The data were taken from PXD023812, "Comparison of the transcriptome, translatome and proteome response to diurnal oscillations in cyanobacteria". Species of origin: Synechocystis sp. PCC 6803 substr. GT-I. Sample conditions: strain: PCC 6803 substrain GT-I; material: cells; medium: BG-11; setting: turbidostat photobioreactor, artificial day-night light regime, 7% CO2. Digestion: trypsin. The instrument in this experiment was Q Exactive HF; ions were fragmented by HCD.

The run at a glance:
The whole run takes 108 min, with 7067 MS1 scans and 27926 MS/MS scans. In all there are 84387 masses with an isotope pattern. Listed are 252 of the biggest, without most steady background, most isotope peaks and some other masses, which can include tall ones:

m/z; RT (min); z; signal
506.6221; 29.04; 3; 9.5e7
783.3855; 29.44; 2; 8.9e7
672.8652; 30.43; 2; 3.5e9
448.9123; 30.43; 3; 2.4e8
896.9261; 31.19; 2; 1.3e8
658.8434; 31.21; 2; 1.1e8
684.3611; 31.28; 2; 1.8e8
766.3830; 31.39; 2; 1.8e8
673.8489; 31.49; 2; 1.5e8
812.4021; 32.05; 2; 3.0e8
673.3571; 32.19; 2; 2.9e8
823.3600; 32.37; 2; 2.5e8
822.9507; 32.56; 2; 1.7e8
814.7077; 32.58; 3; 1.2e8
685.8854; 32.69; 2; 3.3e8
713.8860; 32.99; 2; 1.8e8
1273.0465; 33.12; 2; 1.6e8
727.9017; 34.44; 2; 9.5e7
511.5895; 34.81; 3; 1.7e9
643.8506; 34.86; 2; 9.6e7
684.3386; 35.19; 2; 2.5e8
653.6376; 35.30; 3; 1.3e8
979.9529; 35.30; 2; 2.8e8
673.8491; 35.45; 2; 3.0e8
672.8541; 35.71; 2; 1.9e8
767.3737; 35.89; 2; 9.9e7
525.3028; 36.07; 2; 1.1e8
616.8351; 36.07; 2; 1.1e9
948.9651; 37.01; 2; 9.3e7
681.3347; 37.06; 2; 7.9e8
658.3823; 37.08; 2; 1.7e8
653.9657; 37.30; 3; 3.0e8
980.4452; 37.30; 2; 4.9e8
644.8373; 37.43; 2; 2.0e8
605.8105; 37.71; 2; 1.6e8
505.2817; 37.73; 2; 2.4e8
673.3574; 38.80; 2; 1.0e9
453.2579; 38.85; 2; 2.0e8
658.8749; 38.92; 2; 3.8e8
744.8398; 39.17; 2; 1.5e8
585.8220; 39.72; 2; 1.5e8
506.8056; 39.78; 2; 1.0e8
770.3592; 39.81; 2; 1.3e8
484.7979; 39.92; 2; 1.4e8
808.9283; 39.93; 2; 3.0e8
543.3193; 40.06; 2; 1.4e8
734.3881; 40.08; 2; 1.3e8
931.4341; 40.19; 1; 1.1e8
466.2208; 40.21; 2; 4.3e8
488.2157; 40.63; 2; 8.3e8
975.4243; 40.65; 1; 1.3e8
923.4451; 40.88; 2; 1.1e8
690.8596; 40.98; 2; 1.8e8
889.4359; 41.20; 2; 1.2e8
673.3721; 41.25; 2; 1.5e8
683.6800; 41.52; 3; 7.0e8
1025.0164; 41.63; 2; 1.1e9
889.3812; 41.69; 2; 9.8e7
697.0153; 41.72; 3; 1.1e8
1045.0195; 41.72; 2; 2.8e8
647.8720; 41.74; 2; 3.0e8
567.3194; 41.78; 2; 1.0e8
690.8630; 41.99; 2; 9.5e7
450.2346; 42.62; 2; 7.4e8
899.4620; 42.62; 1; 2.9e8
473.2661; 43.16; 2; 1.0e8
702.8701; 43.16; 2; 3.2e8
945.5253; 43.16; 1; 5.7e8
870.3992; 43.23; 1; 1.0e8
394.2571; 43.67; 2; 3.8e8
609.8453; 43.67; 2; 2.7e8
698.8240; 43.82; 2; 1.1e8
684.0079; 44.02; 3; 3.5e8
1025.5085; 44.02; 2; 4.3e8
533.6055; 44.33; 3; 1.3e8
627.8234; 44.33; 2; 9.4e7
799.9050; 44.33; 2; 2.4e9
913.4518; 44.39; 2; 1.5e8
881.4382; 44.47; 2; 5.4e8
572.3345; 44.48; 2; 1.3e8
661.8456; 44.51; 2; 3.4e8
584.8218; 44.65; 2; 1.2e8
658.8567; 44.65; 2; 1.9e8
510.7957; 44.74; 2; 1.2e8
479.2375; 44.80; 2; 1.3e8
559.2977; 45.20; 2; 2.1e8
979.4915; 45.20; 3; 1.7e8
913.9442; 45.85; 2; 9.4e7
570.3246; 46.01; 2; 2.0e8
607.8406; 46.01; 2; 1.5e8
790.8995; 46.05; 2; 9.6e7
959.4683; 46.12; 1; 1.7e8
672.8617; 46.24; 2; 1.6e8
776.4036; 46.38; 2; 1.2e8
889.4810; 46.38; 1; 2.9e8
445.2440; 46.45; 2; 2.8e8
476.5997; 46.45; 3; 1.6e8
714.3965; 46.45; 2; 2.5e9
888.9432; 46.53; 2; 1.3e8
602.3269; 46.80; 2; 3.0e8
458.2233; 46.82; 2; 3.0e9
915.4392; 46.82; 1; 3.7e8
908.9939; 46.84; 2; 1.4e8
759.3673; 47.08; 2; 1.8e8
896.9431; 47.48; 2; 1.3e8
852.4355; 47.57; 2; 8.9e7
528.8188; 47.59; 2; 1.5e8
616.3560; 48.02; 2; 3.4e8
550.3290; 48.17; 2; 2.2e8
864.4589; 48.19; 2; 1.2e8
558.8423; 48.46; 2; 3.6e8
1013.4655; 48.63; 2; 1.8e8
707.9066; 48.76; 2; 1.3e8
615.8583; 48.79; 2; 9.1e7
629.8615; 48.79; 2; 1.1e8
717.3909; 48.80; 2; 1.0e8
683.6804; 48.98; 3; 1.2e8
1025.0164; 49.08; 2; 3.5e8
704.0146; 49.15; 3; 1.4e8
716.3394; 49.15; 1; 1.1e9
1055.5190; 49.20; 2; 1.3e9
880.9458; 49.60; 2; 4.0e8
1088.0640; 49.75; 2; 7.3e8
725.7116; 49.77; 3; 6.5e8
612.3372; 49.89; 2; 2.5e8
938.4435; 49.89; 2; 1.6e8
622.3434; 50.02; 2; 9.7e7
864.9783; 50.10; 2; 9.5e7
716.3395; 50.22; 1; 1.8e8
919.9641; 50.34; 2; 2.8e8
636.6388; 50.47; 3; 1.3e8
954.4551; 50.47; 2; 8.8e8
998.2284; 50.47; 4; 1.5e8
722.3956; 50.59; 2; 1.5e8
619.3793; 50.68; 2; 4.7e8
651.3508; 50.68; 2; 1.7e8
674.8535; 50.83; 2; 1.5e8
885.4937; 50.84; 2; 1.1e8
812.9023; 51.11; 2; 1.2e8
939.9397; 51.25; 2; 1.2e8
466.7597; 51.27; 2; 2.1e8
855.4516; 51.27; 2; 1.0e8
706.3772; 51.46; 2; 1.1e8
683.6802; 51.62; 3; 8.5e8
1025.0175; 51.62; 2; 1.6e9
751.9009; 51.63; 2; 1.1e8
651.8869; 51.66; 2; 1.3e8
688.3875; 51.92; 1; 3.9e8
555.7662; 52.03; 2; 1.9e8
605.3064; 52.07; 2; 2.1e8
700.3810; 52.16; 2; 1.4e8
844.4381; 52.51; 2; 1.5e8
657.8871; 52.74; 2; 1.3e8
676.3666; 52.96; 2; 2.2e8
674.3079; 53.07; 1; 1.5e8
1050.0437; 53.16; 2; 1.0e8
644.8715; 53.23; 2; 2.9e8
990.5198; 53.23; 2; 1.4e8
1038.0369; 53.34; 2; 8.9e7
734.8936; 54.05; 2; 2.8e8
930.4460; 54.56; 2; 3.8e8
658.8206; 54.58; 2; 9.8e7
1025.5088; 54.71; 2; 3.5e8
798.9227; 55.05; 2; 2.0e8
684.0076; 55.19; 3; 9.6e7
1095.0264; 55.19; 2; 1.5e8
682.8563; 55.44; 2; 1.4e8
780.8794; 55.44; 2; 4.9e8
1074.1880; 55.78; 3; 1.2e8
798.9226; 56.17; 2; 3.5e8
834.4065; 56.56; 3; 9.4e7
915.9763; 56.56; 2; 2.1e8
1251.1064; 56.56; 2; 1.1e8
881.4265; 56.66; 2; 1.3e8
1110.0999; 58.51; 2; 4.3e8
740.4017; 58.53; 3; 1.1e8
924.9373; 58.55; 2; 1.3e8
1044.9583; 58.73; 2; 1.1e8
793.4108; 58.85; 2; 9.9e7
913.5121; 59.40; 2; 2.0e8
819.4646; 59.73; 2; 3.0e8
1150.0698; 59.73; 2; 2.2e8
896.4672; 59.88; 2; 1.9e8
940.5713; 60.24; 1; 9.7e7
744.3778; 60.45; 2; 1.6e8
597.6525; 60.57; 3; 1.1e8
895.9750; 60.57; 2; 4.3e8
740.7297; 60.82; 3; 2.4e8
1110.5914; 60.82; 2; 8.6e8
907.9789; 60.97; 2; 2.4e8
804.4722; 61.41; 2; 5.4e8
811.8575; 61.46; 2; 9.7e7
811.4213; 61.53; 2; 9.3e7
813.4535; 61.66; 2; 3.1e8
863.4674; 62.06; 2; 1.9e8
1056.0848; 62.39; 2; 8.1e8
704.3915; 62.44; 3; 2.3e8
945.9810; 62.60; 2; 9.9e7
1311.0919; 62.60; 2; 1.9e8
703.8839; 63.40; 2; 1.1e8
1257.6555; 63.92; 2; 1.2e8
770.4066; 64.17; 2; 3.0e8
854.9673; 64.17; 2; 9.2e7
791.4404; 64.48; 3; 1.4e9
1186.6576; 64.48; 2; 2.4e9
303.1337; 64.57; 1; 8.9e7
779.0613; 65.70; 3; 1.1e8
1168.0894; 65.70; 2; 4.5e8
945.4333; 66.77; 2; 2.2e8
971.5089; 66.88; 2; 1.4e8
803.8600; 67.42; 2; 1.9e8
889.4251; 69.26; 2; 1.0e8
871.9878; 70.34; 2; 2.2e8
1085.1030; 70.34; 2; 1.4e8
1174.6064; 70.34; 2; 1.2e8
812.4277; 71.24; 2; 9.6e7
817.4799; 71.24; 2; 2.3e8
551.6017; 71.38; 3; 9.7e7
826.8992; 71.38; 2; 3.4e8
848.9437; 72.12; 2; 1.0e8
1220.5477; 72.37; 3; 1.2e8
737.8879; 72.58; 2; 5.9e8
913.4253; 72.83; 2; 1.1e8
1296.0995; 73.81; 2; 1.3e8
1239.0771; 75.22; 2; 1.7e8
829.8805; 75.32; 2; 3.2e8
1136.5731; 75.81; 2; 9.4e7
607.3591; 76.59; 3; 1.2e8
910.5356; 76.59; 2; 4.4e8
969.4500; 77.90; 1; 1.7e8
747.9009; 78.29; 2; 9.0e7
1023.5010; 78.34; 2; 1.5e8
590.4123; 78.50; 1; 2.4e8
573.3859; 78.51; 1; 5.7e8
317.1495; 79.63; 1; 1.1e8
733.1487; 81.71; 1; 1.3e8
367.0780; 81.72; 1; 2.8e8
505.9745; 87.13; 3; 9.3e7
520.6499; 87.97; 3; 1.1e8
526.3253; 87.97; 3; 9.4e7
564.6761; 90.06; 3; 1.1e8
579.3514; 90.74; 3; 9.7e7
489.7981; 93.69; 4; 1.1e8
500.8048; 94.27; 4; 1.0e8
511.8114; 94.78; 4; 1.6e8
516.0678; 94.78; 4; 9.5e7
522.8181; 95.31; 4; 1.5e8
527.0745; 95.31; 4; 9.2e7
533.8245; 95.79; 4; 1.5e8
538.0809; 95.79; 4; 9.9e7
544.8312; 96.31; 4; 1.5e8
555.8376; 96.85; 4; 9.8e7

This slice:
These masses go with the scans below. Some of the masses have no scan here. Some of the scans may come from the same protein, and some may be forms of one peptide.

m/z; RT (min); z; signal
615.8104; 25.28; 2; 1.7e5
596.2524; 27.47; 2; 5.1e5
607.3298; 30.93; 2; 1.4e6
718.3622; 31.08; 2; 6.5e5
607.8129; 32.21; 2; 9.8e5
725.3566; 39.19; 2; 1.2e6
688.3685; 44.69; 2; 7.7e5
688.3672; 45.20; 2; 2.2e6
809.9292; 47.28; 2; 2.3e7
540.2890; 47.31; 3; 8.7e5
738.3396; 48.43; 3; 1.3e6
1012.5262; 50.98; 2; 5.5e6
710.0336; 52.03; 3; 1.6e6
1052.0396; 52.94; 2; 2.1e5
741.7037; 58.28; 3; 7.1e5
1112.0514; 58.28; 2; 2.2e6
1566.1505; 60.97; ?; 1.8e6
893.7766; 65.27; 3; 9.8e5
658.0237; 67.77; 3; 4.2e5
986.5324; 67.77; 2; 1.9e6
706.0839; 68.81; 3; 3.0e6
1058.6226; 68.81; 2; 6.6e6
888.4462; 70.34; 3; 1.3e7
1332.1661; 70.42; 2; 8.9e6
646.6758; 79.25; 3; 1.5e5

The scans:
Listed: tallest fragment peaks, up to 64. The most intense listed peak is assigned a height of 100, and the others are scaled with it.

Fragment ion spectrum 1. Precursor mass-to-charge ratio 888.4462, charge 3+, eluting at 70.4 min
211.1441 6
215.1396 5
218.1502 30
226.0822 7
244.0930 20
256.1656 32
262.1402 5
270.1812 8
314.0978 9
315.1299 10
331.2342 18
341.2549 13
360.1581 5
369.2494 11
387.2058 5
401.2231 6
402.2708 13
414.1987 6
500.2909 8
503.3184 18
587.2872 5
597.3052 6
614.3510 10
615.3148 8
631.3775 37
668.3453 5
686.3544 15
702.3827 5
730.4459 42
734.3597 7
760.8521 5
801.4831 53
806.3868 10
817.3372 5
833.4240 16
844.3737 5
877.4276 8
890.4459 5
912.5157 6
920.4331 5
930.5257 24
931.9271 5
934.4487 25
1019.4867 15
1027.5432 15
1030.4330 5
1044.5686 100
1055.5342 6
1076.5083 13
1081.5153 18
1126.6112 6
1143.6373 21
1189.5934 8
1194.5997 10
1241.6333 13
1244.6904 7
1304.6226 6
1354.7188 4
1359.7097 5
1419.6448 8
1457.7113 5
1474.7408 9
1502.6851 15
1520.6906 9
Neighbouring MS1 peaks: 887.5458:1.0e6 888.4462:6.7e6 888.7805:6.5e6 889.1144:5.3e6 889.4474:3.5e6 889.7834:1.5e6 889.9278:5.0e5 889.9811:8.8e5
Assigned peaks:
218.15 → y2 +AK
331.23 → y3 +I
402.27 → y4 +A
503.32 → y5 +T
631.38 → y6 +Q
730.45 → y7 +V
801.48 → y8 +A
930.53 → y9 +E
1044.57 → y10 +N
1143.64 → y11 +V
1244.69 → y12 +T
1359.71 → y13 +D
1474.74 → y14 +D
256.17 → b3 +VGV
369.25 → b4 +I
500.29 → b5 +M
615.31 → b6 +D
686.35 → b7 +A
833.42 → b8 +F
890.45 → b9 +G
1019.49 → b10 +E
1076.51 → b11 +G
1189.59 → b12 +L
1304.62 → b13 +D
1419.64 → b14 +D
1520.69 → b15 +T
614.35 → y6-17
912.52 → y9-18
1027.54 → y10-17
1126.61 → y11-17
1457.71 → y14-17
597.31 → b6-18
668.35 → b7-18
1502.69 → b15-18
341.25 → a4
226.08 → int(NE-18)
244.09 → int(NE)
270.18 → int(GVI)
315.13 → int(NEA)
360.16 → int(IMD)
401.22 → int(GVIM)
414.20 → int(VNEA)
Ranked matches: {"VGVIMDAFGEGLDDTVNEAVQTAIAK": "99%"}
Likely also present: TLLQLTQAEAGDLLLFGAGDTATVDK, charge 3, m/z 887.80; its peaks: b2 215.14, y2 262.14, y8 806.39, y9 877.43, y10 934.45, y11 1081.52, y12 1194.60, b12 1241.63, b13 1354.72

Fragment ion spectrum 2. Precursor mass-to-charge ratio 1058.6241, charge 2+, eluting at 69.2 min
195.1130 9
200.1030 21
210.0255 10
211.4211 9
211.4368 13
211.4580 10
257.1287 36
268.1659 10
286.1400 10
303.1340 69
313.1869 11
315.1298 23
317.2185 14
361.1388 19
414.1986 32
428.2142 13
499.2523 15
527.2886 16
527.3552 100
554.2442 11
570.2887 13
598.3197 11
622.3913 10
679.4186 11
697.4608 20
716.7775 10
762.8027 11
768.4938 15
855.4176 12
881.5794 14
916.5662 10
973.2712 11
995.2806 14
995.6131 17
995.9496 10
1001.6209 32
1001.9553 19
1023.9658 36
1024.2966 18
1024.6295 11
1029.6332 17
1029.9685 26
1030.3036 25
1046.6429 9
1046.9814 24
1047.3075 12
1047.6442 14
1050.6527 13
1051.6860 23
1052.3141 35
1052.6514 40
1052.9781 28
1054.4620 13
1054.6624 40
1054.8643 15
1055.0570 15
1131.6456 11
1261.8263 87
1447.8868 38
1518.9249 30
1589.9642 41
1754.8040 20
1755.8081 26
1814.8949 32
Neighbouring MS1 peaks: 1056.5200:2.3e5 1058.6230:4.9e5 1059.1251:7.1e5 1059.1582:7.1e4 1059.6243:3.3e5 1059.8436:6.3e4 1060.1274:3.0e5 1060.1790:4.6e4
Assigned peaks:
317.22 → y3 +GIK
527.36 → y5 +PI
697.46 → y7 +GI
768.49 → y8 +A
881.58 → y9 +L
1051.69 → y11 +GL
1261.83 → y13 +PI
1447.89 → y15 +GE
1518.92 → y16 +A
1589.96 → y17 +A
286.14 → b3 +VDA
414.20 → b4 +Q
598.32 → b6 +IA
855.42 → b9 +AGE
200.10 → int(AAG)
268.17 → int(PIG)
313.19 → int(AQI)
315.13 → int(DAQ)
428.21 → int(DAQI)
Ranked matches: {"VDAQIAAGEPIGLLAGIPIGIK": "99%"}

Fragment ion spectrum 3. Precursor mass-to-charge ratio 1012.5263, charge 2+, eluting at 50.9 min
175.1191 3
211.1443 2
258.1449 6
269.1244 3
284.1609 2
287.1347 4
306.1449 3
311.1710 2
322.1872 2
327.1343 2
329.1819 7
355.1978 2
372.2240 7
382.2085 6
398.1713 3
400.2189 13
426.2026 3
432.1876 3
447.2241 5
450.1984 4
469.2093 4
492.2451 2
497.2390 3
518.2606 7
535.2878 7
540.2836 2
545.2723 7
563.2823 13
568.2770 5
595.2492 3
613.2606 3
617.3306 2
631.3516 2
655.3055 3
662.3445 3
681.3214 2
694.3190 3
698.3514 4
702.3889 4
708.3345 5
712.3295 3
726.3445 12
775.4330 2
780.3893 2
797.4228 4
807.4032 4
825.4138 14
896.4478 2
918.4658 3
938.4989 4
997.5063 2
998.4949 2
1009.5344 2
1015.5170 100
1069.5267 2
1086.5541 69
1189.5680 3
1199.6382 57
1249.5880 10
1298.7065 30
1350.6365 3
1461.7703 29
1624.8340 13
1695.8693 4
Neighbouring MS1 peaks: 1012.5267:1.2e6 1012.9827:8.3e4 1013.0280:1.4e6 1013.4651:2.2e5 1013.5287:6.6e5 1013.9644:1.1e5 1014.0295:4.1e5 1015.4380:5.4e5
Assigned peaks:
175.12 → y1 +R
631.35 → y6
702.39 → y7 +A
918.47 → y9 +SE
1015.52 → y10 +P
1086.55 → y11 +A
1199.64 → y12 +I
1298.71 → y13 +V
1461.77 → y14 +Y
1624.83 → y15 +Y
1695.87 → y16 +A
258.14 → b3 +SGI
329.18 → b4 +A
400.22 → b5 +A
563.28 → b6 +Y
726.34 → b7 +Y
825.41 → b8 +V
938.50 → b9 +I
1009.53 → b10 +A
997.51 → y10-18
998.49 → y10-17
1069.53 → y11-17
311.17 → b4-18
382.21 → b5-18
545.27 → b6-18
708.33 → b7-18
807.40 → b8-18
372.22 → a5
535.29 → a6
698.35 → a7
797.42 → a8
306.14 → int(AAY)
327.13 → int(YY)
398.17 → int(AYY)
426.20 → int(YYV)
469.21 → int(AAYY)
497.24 → int(AYYV)
Ranked matches: {"SGIAAYYVIAPSEASANLAR": "99%"}

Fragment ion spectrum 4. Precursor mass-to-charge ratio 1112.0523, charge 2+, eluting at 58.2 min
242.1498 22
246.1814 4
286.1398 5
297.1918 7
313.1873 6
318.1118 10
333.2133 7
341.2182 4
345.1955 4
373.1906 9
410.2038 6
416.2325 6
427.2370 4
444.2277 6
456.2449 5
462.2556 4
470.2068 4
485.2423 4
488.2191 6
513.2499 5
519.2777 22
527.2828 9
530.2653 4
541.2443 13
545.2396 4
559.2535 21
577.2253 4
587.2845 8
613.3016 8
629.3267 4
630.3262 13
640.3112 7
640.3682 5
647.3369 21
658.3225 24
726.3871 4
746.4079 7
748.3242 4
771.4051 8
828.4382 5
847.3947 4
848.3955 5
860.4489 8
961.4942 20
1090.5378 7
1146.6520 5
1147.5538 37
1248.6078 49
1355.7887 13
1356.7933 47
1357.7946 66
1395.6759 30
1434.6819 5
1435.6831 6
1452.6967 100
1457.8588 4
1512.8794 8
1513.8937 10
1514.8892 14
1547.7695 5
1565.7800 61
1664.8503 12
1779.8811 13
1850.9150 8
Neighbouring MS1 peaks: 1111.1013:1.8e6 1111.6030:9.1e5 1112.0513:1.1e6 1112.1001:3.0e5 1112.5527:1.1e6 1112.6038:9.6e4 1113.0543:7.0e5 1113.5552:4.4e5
Assigned peaks:
246.18 → y2 +VK
333.21 → y3 +S
462.26 → y4 +E
519.28 → y5 +G
647.34 → y6 +Q
746.41 → y7 +V
860.45 → y8 +N
961.49 → y9 +T
1090.54 → y10 +E
1147.55 → y11 +G
1248.61 → y12 +T
1395.68 → y13 +F
1452.70 → y14 +G
1565.78 → y15 +L
1664.85 → y16 +V
1779.88 → y17 +D
1850.92 → y18 +A
242.15 → b3 +AGL
373.19 → b4 +M
444.23 → b5 +A
559.25 → b6 +D
658.32 → b7 +V
771.41 → b8 +L
629.33 → y6-18
1434.68 → y14-18
1435.68 → y14-17
1547.77 → y15-18
541.24 → b6-18
640.31 → b7-18
345.20 → a4
416.23 → a5
630.33 → a7
286.14 → int(ADV)
318.11 → int(MAD)
Ranked matches: {"AGLMADVLGFTGETNVQGESVK": "99%"}

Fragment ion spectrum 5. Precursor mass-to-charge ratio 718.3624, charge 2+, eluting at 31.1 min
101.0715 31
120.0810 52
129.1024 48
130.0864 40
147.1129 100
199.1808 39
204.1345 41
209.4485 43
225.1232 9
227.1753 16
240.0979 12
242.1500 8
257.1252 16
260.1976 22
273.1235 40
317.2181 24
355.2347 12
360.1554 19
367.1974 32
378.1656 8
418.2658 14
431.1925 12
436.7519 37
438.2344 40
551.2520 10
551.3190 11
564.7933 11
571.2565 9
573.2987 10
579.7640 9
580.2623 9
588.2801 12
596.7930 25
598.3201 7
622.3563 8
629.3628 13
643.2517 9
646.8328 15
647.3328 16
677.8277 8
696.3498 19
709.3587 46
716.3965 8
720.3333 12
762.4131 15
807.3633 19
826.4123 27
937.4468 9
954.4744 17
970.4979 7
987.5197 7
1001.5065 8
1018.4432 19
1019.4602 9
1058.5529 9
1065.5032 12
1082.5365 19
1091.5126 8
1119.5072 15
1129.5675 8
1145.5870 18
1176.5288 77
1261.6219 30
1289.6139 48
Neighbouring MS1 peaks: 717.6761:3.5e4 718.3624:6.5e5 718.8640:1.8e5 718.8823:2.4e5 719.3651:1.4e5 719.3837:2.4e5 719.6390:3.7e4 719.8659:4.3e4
Assigned peaks:
147.11 → y1 +K
260.20 → y2 +I
317.22 → y3 +G
418.27 → y4 +T
629.36 → y6 +PN
716.40 → y7 +S
436.75 → y8^2 +R
987.52 → y9 +D
1058.55 → y10 +A
1145.59 → y11 +S
573.30 → y11^2
646.83 → y12^2 +F
378.17 → b3 +[Acetyl]-TFS
720.33 → b6 +ADR
807.36 → b7 +S
1119.51 → b10 +PNT
1176.53 → b11 +G
1289.61 → b12 +I
129.10 → y1-18
130.09 → y1-17
970.50 → y9-17
273.12 → b2-18
360.16 → b3-18
431.19 → b4-18
551.25 → b10-18^2
579.76 → b11-18^2
1091.51 → a10
1261.62 → a12
709.36 → p-18^2
120.08 → imm. F
580.26 → b11-18^2 iso1
647.33 → y12^2 iso1
Ranked matches: {"[Acetyl]-TFSADRSPNTGIK": "99%"}

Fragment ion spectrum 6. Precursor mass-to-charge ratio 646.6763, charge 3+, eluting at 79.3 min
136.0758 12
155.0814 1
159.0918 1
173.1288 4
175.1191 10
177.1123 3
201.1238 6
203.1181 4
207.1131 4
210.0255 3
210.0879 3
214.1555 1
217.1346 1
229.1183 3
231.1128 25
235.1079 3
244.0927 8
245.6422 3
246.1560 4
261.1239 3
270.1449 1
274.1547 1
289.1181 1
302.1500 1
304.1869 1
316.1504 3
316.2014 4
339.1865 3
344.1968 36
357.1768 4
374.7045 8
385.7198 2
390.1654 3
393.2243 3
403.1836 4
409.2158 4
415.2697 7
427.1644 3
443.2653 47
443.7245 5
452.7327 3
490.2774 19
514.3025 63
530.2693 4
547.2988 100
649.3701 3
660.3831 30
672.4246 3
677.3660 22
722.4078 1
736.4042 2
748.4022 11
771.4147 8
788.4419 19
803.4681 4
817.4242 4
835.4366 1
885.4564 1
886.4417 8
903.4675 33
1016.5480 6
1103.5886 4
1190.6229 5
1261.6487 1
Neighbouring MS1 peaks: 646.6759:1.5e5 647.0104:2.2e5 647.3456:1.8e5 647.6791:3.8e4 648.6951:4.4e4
Assigned peaks:
175.12 → y1 +R
246.16 → y2 +A
393.22 → y3 +F
490.28 → y4 +P
245.64 → y4^2
547.30 → y5 +G
274.15 → y5^2
660.38 → y6 +I
788.44 → y7 +Q
903.47 → y8 +D
1016.55 → y9 +L
1103.59 → y10 +S
1190.62 → y11 +S
1261.65 → y12 +A
231.11 → b2 +[Delta:H(2)C(2)]-FG
344.20 → b3 +L
443.27 → b4 +V
514.30 → b5 +A
677.37 → b6 +Y
748.40 → b7 +A
835.44 → b8 +S
530.27 → y5-17
771.41 → y7-17
885.46 → y8-18
886.44 → y8-17
443.72 → y8-17^2
817.42 → b8-18
203.12 → a2
316.20 → a3
415.27 → a4
649.37 → a6
155.08 → int(GP)
173.13 → int(SL-28)
201.12 → int(SL)
207.11 → int(AY-28)
229.12 → int(LD)
235.11 → int(AY)
244.09 → int(DQ)
302.15 → int(GPF)
316.15 → int(SLD)
357.18 → int(LDQ)
403.18 → int(SSLD)
136.08 → imm. Y
Ranked matches: {"[Delta:H(2)C(2)]-FGLVAYASSLDQIGPFAR": "90%"}

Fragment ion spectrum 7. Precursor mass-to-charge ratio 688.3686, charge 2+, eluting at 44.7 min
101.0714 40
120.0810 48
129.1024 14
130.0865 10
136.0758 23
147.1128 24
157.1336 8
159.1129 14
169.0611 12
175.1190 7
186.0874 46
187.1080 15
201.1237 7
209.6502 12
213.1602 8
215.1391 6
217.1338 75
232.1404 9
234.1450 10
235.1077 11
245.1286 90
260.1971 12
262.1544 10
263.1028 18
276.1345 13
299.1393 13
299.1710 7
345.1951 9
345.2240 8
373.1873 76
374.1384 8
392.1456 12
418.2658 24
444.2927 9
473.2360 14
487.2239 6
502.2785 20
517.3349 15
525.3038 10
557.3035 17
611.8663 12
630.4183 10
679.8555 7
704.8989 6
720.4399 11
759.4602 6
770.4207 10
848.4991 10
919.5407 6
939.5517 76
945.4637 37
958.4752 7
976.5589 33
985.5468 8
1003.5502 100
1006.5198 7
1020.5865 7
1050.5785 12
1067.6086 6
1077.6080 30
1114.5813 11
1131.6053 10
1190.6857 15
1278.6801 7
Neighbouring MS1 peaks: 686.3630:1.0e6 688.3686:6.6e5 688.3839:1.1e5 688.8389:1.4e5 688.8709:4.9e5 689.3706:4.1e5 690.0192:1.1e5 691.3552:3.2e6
Assigned peaks:
147.11 → y1 +K
260.20 → y2 +I
418.27 → y4 +GT
517.33 → y5 +V
630.42 → y6 +L
759.46 → y7 +E
1003.55 → y9 +PM[Oxidation]
502.28 → y9^2
1131.61 → y10 +Q
1278.68 → y11 +F
245.13 → b2 +PF
373.19 → b3 +Q
958.48 → b8
129.10 → y1-18
130.09 → y1-17
939.55 → y9-64
985.55 → y9-18
1067.61 → y10-64
1114.58 → y10-17
557.30 → y10-18^2
217.13 → a2
345.20 → a3
679.86 → p-17^2
213.16 → int(LV)
215.14 → int(TI)
276.13 → int(FQ)
374.14 → int(PM[Oxidation]E)
487.22 → int(PM[Oxidation]EL)
101.07 → imm. Q
120.08 → imm. F
Ranked matches: {"PFQPM[Oxidation]ELVGTIK": "99%"}

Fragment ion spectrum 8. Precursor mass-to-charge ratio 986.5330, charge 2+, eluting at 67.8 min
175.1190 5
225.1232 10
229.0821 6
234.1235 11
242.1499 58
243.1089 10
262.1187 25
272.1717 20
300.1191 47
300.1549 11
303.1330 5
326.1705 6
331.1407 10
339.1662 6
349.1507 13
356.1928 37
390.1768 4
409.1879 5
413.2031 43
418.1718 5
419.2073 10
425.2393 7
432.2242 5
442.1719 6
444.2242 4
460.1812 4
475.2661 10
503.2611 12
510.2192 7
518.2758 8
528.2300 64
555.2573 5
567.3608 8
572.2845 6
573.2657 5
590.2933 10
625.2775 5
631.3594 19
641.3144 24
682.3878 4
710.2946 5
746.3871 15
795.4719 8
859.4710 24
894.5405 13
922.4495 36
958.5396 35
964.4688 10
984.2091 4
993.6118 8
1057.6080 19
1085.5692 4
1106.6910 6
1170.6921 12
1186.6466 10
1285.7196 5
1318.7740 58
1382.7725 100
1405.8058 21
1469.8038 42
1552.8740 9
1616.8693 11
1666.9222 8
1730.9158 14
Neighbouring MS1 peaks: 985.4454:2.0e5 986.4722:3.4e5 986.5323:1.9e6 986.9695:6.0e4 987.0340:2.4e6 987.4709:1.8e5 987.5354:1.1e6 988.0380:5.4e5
Assigned peaks:
175.12 → y1 +R
272.17 → y2 +P
419.21 → y3 +M[Oxidation]
518.28 → y4 +V
631.36 → y5 +I
746.39 → y6 +D
859.47 → y7 +L
958.54 → y8 +V
1057.61 → y9 +V
1170.69 → y10 +L
1285.72 → y11 +D
1382.77 → y12 +P
1469.80 → y13 +S
1616.87 → y14 +F
1730.92 → y15 +N
242.15 → b2 +LQ
356.19 → b3 +N
503.26 → b4 +F
590.29 → b5 +S
567.36 → y5-64
682.39 → y6-64
795.47 → y7-64
894.54 → y8-64
993.61 → y9-64
1106.69 → y10-64
1318.77 → y12-64
1405.81 → y13-64
1552.87 → y14-64
1666.92 → y15-64
225.12 → b2-17
339.17 → b3-17
572.28 → b5-18
573.27 → b5-17
475.27 → a4
234.12 → int(NF-28)
243.11 → int(QN)
262.12 → int(NF)
300.12 → int(SPD)
326.17 → int(PDL)
331.14 → int(NFS-18)
349.15 → int(NFS)
390.18 → int(QNF)
413.20 → int(SPDL)
425.24 → int(PDLV)
Ranked matches: {"LQNFSPDLVVLDIVM[Oxidation]PR": "99%"}

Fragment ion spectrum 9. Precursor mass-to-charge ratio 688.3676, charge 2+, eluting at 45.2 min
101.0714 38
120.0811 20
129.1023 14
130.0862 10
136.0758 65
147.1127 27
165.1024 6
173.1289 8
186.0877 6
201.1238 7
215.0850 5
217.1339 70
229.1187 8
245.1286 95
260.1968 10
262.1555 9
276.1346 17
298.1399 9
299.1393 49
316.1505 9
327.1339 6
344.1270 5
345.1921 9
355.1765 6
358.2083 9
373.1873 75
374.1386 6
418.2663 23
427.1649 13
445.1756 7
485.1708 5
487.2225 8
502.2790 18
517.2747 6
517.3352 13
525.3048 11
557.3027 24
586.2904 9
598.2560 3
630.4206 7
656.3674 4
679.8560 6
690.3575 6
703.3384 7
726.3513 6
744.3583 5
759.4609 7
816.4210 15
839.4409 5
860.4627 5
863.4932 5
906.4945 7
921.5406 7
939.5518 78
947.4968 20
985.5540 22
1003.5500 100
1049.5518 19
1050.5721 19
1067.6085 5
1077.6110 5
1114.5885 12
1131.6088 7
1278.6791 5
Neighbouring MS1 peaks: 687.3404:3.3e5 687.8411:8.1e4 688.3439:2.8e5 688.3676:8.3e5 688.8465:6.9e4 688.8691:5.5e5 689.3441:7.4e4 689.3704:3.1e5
Same precursor as scan 7 and at about the same time. Recurring here: that scan's y4, y5, y6, y7, y9, y9^2, y10 and y11.
Assigned peaks:
147.11 → y1 +K
260.20 → y2 +I
418.27 → y4 +GT
517.34 → y5 +V
630.42 → y6 +L
759.46 → y7 +E
906.49 → y8 +M[Oxidation]
1003.55 → y9 +P
502.28 → y9^2
1131.61 → y10 +Q
1278.68 → y11 +F
245.13 → b2 +PF
373.19 → b3 +Q
129.10 → y1-18
130.09 → y1-17
939.55 → y9-64
1067.61 → y10-64
1114.59 → y10-17
557.30 → y10-18^2
355.18 → b3-18
217.13 → a2
345.19 → a3
656.37 → p-64^2
679.86 → p-17^2
276.13 → int(FQ)
374.14 → int(PM[Oxidation]E)
487.22 → int(PM[Oxidation]EL)
586.29 → int(PM[Oxidation]ELV)
101.07 → imm. Q
120.08 → imm. F
Ranked matches: {"PFQPM[Oxidation]ELVGTIK": "99%"}

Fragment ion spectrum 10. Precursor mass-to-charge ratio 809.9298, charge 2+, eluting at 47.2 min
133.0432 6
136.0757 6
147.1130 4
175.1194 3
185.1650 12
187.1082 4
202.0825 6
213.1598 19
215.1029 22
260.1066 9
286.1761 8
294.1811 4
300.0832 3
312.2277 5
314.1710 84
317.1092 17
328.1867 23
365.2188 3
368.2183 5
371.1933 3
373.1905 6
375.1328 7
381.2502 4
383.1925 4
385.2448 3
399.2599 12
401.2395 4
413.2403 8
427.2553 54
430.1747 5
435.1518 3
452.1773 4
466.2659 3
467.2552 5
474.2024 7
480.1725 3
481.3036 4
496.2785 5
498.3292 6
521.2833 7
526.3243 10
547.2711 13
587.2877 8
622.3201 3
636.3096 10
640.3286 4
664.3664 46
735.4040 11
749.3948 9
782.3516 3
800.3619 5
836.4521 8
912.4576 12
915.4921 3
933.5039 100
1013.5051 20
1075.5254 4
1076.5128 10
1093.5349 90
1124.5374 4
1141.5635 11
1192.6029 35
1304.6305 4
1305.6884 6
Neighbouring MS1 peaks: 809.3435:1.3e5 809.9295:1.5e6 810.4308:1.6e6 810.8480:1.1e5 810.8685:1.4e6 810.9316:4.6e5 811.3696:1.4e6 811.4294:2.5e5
Assigned peaks:
147.11 → y1 +K
294.18 → y2 +F
365.22 → y3 +A
466.27 → y4 +T
664.37 → y6 +PT
735.40 → y7 +A
836.45 → y8 +T
933.50 → y9 +P
467.26 → y9^2
1093.53 → y10 +C[Carbamidomethyl]
547.27 → y10^2
1192.60 → y11 +V
1305.69 → y12 +L
215.10 → b2 +VD
314.17 → b3 +V
427.26 → b4 +L
526.32 → b5 +V
915.49 → y9-18
1075.53 → y10-18
1076.51 → y10-17
187.11 → a2
286.18 → a3
399.26 → a4
498.33 → a5
185.17 → int(VL-28)
213.16 → int(VL)
260.11 → int(VC[Carbamidomethyl])
312.23 → int(VLV)
328.19 → int(DVL)
371.19 → int(TAPT)
373.19 → int(LVC[Carbamidomethyl])
430.17 → int(C[Carbamidomethyl]PTA)
133.04 → imm. C(cam)
Ranked matches: {"VDVLVC[Carbamidomethyl]PTAPTTAFK": "99%"}
Likely also present: SNDYQTYLDFAQR, charge 2, m/z 810.87; its peaks: y1 175.12, b2 202.08, b3 317.11, b4 480.17, y4 521.28, y5 636.31, y6 749.39, y7 912.46, y8 1013.51, y9 1141.56, y10 1304.63

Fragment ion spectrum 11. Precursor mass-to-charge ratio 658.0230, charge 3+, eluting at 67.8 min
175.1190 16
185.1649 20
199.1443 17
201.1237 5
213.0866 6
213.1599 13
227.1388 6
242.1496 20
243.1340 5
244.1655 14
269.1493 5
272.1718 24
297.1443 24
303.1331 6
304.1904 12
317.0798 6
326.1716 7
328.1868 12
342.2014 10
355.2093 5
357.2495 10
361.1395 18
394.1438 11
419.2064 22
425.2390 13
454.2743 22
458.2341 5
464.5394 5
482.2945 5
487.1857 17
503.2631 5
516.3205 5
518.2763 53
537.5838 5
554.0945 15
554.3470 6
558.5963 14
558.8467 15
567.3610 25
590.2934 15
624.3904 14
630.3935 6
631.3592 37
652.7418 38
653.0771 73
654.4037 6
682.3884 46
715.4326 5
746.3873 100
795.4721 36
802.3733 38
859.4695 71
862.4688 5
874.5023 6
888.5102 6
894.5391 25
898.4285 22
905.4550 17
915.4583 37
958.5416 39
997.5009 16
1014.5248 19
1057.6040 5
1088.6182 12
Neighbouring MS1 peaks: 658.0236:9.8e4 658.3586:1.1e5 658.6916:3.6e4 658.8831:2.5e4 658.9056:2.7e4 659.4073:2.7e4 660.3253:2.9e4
The same neutral mass as scan 8, in a different charge state and at about the same time. Recurring here: scan 8's y2, y3, y4, y5, y6, y7, y8 and y9.
Assigned peaks:
175.12 → y1 +R
272.17 → y2 +P
419.21 → y3 +M[Oxidation]
518.28 → y4 +V
631.36 → y5 +I
746.39 → y6 +D
859.47 → y7 +L
958.54 → y8 +V
1057.60 → y9 +V
242.15 → b2 +LQ
503.26 → b4 +NF
590.29 → b5 +S
802.37 → b7 +PD
915.46 → b8 +L
1014.52 → b9 +V
355.21 → y3-64
454.27 → y4-64
567.36 → y5-64
682.39 → y6-64
795.47 → y7-64
894.54 → y8-64
898.43 → b8-17
997.50 → b9-17
185.16 → int(LV-28)
199.14 → int(VV)
213.09 → int(PD)
213.16 → int(LV)
326.17 → int(PDL)
328.19 → int(DLV)
342.20 → int(LDI)
425.24 → int(PDLV)
Ranked matches: {"LQNFSPDLVVLDIVM[Oxidation]PR": "99%"}

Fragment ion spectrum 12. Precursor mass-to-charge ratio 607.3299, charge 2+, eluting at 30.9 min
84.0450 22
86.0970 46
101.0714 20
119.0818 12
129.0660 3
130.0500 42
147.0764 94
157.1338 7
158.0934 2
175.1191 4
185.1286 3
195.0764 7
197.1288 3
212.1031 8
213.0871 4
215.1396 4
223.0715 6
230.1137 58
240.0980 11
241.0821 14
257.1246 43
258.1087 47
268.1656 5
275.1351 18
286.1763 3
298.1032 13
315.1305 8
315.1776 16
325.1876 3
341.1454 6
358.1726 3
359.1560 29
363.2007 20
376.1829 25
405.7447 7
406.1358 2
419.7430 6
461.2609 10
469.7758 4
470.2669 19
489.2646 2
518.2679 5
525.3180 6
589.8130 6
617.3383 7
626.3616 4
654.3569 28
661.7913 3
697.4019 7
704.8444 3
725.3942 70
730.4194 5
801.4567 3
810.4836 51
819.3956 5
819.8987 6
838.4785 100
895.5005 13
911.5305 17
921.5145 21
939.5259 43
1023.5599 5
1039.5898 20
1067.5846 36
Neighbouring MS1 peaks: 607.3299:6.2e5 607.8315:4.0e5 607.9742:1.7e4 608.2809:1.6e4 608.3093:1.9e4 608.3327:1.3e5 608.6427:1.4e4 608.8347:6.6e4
Assigned peaks:
147.08 → y1 +Q
275.14 → y2 +Q
376.18 → y3 +T
489.26 → y4 +I
315.18 → b3 +TGR
525.32 → b5 +PL
654.36 → b6 +E
725.39 → b7 +A
363.20 → b7^2
838.48 → b8 +I
419.74 → b8^2
939.53 → b9 +T
470.27 → b9^2
1067.58 → b10 +Q
129.07 → y1-18
130.05 → y1-17
257.12 → y2-18
258.11 → y2-17
358.17 → y3-18
359.16 → y3-17
921.51 → b9-18
461.26 → b9-18^2
626.36 → a6
697.40 → a7
810.48 → a8
911.53 → a9
1039.59 → a10
157.13 → int(AI-28)
185.13 → int(AI)
197.13 → int(IT-18)
212.10 → int(TQ-18)
215.14 → int(IT)
230.11 → int(TQ)
268.17 → int(AIT-18)
286.18 → int(AIT)
84.05 → imm. E-18
86.10 → imm. L/I
101.07 → imm. Q
Ranked matches: {"TGRPLEAITQQ": "99%"}

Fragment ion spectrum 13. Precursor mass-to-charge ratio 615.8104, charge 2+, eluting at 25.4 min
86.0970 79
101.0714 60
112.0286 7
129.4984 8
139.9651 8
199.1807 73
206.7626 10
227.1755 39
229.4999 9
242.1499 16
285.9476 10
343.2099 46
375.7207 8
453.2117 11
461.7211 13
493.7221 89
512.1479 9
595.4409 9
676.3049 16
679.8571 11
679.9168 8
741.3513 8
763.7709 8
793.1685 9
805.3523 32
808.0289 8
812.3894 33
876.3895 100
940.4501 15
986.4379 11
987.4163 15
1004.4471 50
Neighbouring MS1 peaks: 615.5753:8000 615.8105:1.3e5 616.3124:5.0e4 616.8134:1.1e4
Assigned peaks:
343.21 → y3 +PAR
676.30 → y6 +DM[Oxidation]A
805.35 → y7 +E
876.39 → y8 +A
1004.45 → y9 +Q
227.18 → b2 +IL
741.35 → y7-64
812.39 → y8-64
940.45 → y9-64
986.44 → y9-18
987.42 → y9-17
493.72 → y9-18^2
199.18 → a2
242.15 → int(LQ)
86.10 → imm. L/I
101.07 → imm. Q
Ranked matches: {"ILQAEDM[Oxidation]APAR": "99%"}

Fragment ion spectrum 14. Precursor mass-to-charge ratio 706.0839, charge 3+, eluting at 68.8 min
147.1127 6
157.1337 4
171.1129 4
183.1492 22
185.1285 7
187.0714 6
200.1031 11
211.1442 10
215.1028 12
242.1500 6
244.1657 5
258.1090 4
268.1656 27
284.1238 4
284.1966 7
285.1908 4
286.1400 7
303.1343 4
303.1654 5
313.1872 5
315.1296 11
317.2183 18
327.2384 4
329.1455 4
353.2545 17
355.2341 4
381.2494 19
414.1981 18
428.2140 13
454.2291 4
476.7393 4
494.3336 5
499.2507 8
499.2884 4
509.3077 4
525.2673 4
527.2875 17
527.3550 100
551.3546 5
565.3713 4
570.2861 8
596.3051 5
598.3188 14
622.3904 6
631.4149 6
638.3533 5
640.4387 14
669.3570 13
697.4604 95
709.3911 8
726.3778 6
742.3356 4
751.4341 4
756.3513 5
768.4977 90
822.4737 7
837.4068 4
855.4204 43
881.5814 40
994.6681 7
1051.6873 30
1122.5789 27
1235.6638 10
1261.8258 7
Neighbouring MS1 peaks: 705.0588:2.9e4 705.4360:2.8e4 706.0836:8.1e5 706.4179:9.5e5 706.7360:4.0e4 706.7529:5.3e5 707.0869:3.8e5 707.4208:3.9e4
Same neutral mass as scan 2, at another charge and at about the same time. The peaks in common include scan 2's b9, y3, y5, y7, y8, y9, y11 and y13.
Assigned peaks:
147.11 → y1 +K
317.22 → y3 +GI
527.36 → y5 +PI
640.44 → y6 +I
697.46 → y7 +G
768.50 → y8 +A
881.58 → y9 +L
994.67 → y10 +L
1051.69 → y11 +G
1261.83 → y13 +PI
631.41 → y13^2
215.10 → b2 +VD
286.14 → b3 +A
414.20 → b4 +Q
527.29 → b5 +I
598.32 → b6 +A
669.36 → b7 +A
726.38 → b8 +G
855.42 → b9 +E
1122.58 → b12 +PIG
1235.66 → b13 +L
837.41 → b9-18
499.29 → a5
157.13 → int(IA-28)
171.11 → int(IG)
183.15 → int(PI-28)
185.13 → int(IA)
187.07 → int(DA)
200.10 → int(AQ)
211.14 → int(PI)
242.15 → int(QI)
258.11 → int(AGE)
268.17 → int(PIG)
284.12 → int(GEP)
284.20 → int(IGL)
313.19 → int(AQI)
315.13 → int(DAQ)
329.15 → int(AAGE)
355.23 → int(GLLA)
381.25 → int(PIGL)
428.21 → int(DAQI)
494.33 → int(PIGLL)
565.37 → int(PIGLLA)
Ranked matches: {"VDAQIAAGEPIGLLAGIPIGIK": "99%"}

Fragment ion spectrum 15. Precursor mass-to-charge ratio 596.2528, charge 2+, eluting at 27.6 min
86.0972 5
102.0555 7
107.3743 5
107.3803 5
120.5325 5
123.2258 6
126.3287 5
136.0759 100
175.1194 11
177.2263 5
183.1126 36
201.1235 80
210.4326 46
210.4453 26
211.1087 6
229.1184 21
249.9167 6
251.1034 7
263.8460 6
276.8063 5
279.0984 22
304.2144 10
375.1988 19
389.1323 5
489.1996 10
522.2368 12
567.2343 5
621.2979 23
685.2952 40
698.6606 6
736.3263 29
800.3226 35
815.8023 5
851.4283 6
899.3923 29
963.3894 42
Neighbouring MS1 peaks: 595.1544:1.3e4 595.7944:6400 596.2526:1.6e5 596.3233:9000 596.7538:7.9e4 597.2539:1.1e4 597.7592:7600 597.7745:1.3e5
Assigned peaks:
175.12 → y1 +R
375.20 → y3 +AE
522.24 → y4 +M[Oxidation]
685.30 → y5 +Y
800.32 → y6 +D
963.39 → y7 +Y
229.12 → b2 +EV
621.30 → y5-64
736.33 → y6-64
899.39 → y7-64
211.11 → b2-18
489.20 → b4-18
102.06 → a1
201.12 → a2
251.10 → int(YD-28)
279.10 → int(YD)
136.08 → imm. Y
Ranked matches: {"EVYDYM[Oxidation]AER": "99%"}

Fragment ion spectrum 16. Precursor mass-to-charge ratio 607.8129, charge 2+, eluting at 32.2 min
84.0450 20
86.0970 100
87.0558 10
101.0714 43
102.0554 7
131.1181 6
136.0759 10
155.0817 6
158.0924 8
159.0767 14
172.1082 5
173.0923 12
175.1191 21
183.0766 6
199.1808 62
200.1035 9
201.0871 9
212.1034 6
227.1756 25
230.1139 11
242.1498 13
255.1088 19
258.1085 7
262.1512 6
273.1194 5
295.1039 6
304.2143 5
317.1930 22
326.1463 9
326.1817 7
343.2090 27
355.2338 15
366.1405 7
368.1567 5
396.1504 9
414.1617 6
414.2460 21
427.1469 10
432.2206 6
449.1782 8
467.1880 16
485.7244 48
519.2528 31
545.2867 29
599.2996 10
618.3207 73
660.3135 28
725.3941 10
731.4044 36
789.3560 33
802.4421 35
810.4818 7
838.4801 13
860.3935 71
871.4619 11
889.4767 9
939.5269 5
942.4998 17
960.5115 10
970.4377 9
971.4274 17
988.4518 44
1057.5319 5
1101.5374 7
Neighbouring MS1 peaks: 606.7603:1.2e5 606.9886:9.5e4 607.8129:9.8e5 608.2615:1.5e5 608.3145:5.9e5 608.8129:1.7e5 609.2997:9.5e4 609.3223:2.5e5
Compared with scan 13, this peptide measures about 15.99 Da lighter. The peaks in common include that scan's b2 and y3. Shifted by that mass: that scan's y6 to 660.31, y7 to 789.36, y8 to 860.39, y9 to 988.45.
Assigned peaks:
175.12 → y1 +R
343.21 → y3 +PA
414.25 → y4 +A
545.29 → y5 +M
660.31 → y6 +D
789.36 → y7 +E
860.39 → y8 +A
988.45 → y9 +Q
1101.54 → y10 +L
227.18 → b2 +IL
355.23 → b3 +Q
158.09 → y1-17
326.18 → y3-17
970.44 → y9-18
971.43 → y9-17
485.72 → y9-18^2
199.18 → a2
599.30 → p-17^2
172.11 → int(QA-28)
173.09 → int(AE-28)
183.08 → int(AE-18)
200.10 → int(QA)
201.09 → int(AE)
242.15 → int(LQ)
84.05 → imm. E-18
86.10 → imm. L/I
101.07 → imm. Q
102.06 → imm. E
Ranked matches: {"ILQAEDMAPAR": "99%"}

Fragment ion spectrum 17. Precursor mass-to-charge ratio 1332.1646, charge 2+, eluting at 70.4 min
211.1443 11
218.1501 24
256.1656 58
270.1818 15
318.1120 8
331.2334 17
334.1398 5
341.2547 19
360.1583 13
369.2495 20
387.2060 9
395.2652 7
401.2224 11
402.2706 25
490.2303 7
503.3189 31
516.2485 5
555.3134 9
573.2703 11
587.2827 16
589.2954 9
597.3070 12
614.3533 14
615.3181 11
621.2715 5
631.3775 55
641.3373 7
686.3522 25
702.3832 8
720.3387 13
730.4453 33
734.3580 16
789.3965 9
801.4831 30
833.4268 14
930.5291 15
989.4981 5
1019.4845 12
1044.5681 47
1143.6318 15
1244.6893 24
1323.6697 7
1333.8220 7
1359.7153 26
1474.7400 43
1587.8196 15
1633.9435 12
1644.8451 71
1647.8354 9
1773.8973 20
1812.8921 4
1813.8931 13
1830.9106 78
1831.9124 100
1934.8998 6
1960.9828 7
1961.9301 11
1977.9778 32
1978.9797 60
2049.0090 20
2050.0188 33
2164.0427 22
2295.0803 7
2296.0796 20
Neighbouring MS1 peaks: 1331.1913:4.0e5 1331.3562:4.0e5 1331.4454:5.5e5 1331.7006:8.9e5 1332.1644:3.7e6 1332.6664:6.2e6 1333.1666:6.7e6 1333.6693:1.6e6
The same neutral mass as scan 1, at another charge and at about the same time. Shared peaks include scan 1's y7, y8, y9, y10, y11, y12, y13 and y14.
Assigned peaks:
218.15 → y2 +AK
331.23 → y3 +I
402.27 → y4 +A
503.32 → y5 +T
631.38 → y6 +Q
730.45 → y7 +V
801.48 → y8 +A
930.53 → y9 +E
1044.57 → y10 +N
1143.63 → y11 +V
1244.69 → y12 +T
1359.72 → y13 +D
1474.74 → y14 +D
1587.82 → y15 +L
1644.85 → y16 +G
1773.90 → y17 +E
1830.91 → y18 +G
1977.98 → y19 +F
989.50 → y19^2
2049.01 → y20 +A
2164.04 → y21 +D
2295.08 → y22 +M
256.17 → b3 +VGV
369.25 → b4 +I
615.32 → b6 +MD
686.35 → b7 +A
833.43 → b8 +F
1019.48 → b10 +GE
614.35 → y6-17
1812.89 → y18-18
1813.89 → y18-17
597.31 → b6-18
341.25 → a4
270.18 → int(GVI)
318.11 → int(MDA)
334.14 → int(DAF)
360.16 → int(IMD)
401.22 → int(GVIM)
1831.91 → y18 iso1
1978.98 → y19 iso1
2050.02 → y20 iso1
Ranked matches: {"VGVIMDAFGEGLDDTVNEAVQTAIAK": "99%"}

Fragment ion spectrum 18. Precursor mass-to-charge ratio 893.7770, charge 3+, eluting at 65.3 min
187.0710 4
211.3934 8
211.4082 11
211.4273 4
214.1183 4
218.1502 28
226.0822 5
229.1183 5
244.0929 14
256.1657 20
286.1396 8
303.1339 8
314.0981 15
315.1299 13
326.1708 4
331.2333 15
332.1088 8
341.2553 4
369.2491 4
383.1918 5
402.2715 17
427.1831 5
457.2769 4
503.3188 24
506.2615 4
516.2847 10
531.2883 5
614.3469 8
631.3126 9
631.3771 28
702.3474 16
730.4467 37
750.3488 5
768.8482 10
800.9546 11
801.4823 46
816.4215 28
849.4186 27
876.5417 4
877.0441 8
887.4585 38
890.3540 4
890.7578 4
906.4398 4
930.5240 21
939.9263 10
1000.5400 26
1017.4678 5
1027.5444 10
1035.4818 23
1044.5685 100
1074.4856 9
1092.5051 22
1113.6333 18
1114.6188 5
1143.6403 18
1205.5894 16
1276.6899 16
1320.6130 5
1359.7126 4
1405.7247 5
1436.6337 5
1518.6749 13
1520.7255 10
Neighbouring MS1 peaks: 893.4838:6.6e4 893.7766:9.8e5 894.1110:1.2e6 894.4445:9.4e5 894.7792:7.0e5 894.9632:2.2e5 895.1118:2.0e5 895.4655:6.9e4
Compared with scan 1, this peptide measures about 15.99 Da heavier. Shared peaks include scan 1's y5, y6, y7, y8, y9, y10, y11 and y13. Moved by the same mass: that scan's b5 to 516.28, b6 to 631.31, b7 to 702.35, b8 to 849.42, b9 to 906.44.
Assigned peaks:
218.15 → y2 +AK
331.23 → y3 +I
402.27 → y4 +A
503.32 → y5 +T
631.38 → y6 +Q
730.45 → y7 +V
801.48 → y8 +A
930.52 → y9 +E
1044.57 → y10 +N
1143.64 → y11 +V
1359.71 → y13 +DT
256.17 → b3 +VGV
369.25 → b4 +I
516.28 → b5 +M[Oxidation]
631.31 → b6 +D
702.35 → b7 +A
849.42 → b8 +F
906.44 → b9 +G
1035.48 → b10 +E
1092.51 → b11 +G
1205.59 → b12 +L
1320.61 → b13 +D
614.35 → y6-17
1027.54 → y10-17
1017.47 → b10-18
1074.49 → b11-18
1518.67 → b15-18
341.26 → a4
187.07 → int(DA)
214.12 → int(VN)
226.08 → int(NE-18)
229.12 → int(LD)
244.09 → int(NE)
286.14 → int(GLD)
314.10 → int(DDT-18)
315.13 → int(NEA)
332.11 → int(DDT)
Ranked matches: {"VGVIM[Oxidation]DAFGEGLDDTVNEAVQTAIAK": "99%"}

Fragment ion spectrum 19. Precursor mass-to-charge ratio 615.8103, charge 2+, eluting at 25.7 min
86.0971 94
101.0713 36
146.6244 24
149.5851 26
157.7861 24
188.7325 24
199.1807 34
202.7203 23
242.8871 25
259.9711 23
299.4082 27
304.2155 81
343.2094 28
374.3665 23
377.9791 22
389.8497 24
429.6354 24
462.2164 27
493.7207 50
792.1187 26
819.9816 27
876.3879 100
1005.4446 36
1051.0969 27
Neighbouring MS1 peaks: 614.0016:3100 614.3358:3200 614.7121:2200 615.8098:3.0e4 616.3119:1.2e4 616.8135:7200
Assigned peaks:
343.21 → y3 +PAR
876.39 → y8
493.72 → y9-18^2
199.18 → a2
86.10 → imm. L/I
101.07 → imm. Q
Ranked matches: {"ILQAEDM[Oxidation]APAR": "60%"}

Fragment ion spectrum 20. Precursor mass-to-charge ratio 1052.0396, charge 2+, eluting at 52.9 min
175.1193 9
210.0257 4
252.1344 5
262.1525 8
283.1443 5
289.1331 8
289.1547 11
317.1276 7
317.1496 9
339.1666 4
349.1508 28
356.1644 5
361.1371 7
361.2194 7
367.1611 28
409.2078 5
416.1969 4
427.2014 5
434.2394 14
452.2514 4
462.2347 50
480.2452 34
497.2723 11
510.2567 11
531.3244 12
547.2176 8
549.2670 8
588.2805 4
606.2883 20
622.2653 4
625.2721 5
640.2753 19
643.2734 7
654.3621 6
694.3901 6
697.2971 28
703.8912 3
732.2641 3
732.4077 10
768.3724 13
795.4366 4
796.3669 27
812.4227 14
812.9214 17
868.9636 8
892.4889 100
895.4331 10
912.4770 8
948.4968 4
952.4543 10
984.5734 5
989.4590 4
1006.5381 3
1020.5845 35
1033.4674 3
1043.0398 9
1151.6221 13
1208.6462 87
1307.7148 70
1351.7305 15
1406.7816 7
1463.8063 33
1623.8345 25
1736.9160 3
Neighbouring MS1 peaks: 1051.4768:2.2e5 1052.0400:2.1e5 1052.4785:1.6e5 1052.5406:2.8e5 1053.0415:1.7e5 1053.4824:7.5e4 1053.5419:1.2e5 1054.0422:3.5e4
Assigned peaks:
175.12 → y1 +R
262.15 → y2 +S
361.22 → y3 +V
531.32 → y5 +GL
694.39 → y6 +Y
795.44 → y7 +T
892.49 → y8 +P
1020.58 → y9 +K
1151.62 → y10 +M
1208.65 → y11 +G
1307.71 → y12 +V
654.36 → y12^2
1406.78 → y13 +V
703.89 → y13^2
1463.81 → y14 +G
732.41 → y14^2
1623.83 → y15 +C[Carbamidomethyl]
812.42 → y15^2
1736.92 → y16 +L
868.96 → y16^2
912.48 → y17^2 +S
367.16 → b4
480.25 → b5 +L
640.28 → b6 +C[Carbamidomethyl]
697.30 → b7 +G
796.37 → b8 +V
895.43 → b9 +V
952.45 → b10 +G
349.15 → b4-18
462.23 → b5-18
622.27 → b6-18
252.13 → a3
339.17 → a4
452.25 → a5
768.37 → a8
1043.04 → p-18^2
317.13 → int(C[Carbamidomethyl]GV)
416.20 → int(C[Carbamidomethyl]GVV)
812.92 → y15^2 iso1
Ranked matches: {"[Gln->pyro-Glu]-QPASLC[Carbamidomethyl]GVVGMKPTYGLVSR": "99%"}

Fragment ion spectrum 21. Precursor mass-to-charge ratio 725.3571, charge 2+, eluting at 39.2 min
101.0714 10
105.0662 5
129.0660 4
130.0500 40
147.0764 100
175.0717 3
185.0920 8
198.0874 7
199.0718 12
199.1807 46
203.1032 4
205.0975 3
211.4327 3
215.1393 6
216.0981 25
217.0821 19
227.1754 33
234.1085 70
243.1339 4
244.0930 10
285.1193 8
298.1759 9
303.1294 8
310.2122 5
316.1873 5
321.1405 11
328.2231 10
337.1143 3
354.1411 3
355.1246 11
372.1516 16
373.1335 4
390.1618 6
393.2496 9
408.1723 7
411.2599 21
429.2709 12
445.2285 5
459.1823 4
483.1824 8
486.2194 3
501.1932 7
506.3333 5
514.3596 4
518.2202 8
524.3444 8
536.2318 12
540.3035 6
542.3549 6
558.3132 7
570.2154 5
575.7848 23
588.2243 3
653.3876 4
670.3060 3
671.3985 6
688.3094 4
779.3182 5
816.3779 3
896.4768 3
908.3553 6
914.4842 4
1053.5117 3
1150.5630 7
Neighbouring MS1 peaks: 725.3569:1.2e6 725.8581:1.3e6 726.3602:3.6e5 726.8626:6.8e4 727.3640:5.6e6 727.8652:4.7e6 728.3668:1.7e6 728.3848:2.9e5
Assigned peaks:
147.08 → y1 +Q
234.11 → y2 +S
321.14 → y3 +S
408.17 → y4 +S
536.23 → y5 +Q
779.32 → y7 +N[Deamidated]Q
908.36 → y8 +E
227.18 → b2 +LI
328.22 → b3 +T
429.27 → b4 +T
542.35 → b5 +L
671.40 → b6 +E
914.48 → b8 +N[Deamidated]Q
129.07 → y1-18
130.05 → y1-17
216.10 → y2-18
217.08 → y2-17
303.13 → y3-18
390.16 → y4-18
518.22 → y5-18
310.21 → b3-18
411.26 → b4-18
524.34 → b5-18
653.39 → b6-18
896.48 → b8-18
199.18 → a2
514.36 → a5
175.07 → int(SS)
185.09 → int(TT-18)
203.10 → int(TT)
215.14 → int(IT)
243.13 → int(LE)
244.09 → int(N[Deamidated]Q)
298.18 → int(ITT-18)
316.19 → int(ITT)
355.12 → int(EN[Deamidated]Q-18)
372.15 → int(N[Deamidated]QQ)
373.13 → int(EN[Deamidated]Q)
445.23 → int(TTLE)
459.18 → int(N[Deamidated]QQS)
486.22 → int(LEN[Deamidated]Q)
501.19 → int(EN[Deamidated]QQ)
101.07 → imm. Q
Ranked matches: {"LITTLEN[Deamidated]QQSSSQ": "75%", "LITTLENQ[Deamidated]QSSSQ": "25%"}
The site of the modification is ambiguous.

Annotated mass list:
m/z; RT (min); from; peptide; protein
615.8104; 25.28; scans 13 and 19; ILQAEDM[Oxidation]APAR; phrA
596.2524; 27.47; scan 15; EVYDYM[Oxidation]AER; Slr1470 protein (P74154)
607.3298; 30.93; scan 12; TGRPLEAITQQ; Slr1470 protein (P74154)
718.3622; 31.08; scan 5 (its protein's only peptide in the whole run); [Acetyl]-TFSADRSPNTGIK; Sll1372 protein (P74170) (rests on one peptide)
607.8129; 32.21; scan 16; ILQAEDMAPAR; phrA
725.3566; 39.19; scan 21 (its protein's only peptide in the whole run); LITTLEN[Deamidated]QQSSSQ (site uncertain); mscL (rests on one peptide)
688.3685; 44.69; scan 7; PFQPM[Oxidation]ELVGTIK; CheY subfamily (P73006)
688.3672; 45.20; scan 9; PFQPM[Oxidation]ELVGTIK; CheY subfamily (P73006)
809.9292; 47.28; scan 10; VDVLVC[Carbamidomethyl]PTAPTTAFK; gatA
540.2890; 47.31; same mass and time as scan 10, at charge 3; VDVLVC[Carbamidomethyl]PTAPTTAFK; gatA
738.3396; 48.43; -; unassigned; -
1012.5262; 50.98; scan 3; SGIAAYYVIAPSEASANLAR; gatA
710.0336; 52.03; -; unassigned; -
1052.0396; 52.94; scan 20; [Gln->pyro-Glu]-QPASLC[Carbamidomethyl]GVVGMKPTYGLVSR; gatA
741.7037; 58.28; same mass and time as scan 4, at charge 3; AGLMADVLGFTGETNVQGESVK; fbp
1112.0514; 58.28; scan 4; AGLMADVLGFTGETNVQGESVK; fbp
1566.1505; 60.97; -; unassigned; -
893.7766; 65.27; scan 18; VGVIM[Oxidation]DAFGEGLDDTVNEAVQTAIAK; gatA
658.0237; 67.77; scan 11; LQNFSPDLVVLDIVM[Oxidation]PR; CheY subfamily (P73006)
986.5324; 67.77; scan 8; LQNFSPDLVVLDIVM[Oxidation]PR; CheY subfamily (P73006)
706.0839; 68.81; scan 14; VDAQIAAGEPIGLLAGIPIGIK; gatA
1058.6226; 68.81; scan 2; VDAQIAAGEPIGLLAGIPIGIK; gatA
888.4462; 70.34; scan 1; VGVIMDAFGEGLDDTVNEAVQTAIAK; gatA
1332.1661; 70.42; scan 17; VGVIMDAFGEGLDDTVNEAVQTAIAK; gatA
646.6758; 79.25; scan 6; [Delta:H(2)C(2)]-FGLVAYASSLDQIGPFAR; gatA

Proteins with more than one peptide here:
- Scans 1, 2, 3, 6, 10, 14, 17, 18 and 20: 6 peptides of Glutamyl-tRNA(Gln) amidotransferase subunit A (gatA, P73558). These scans cover residues 54-75, 177-214, 257-282, 300-319 and 391-405 of its 483 residues.
- Scans 7, 8, 9 and 11: 2 peptides of CheY subfamily (slr1042, P73006). These scans cover residues 67-83 and 131-142 of its 147 residues.
- Scans 12 and 15: 2 peptides of Slr1470 protein (slr1470, P74154). These scans cover residues 108-116 and 121-131 of its 131 residues.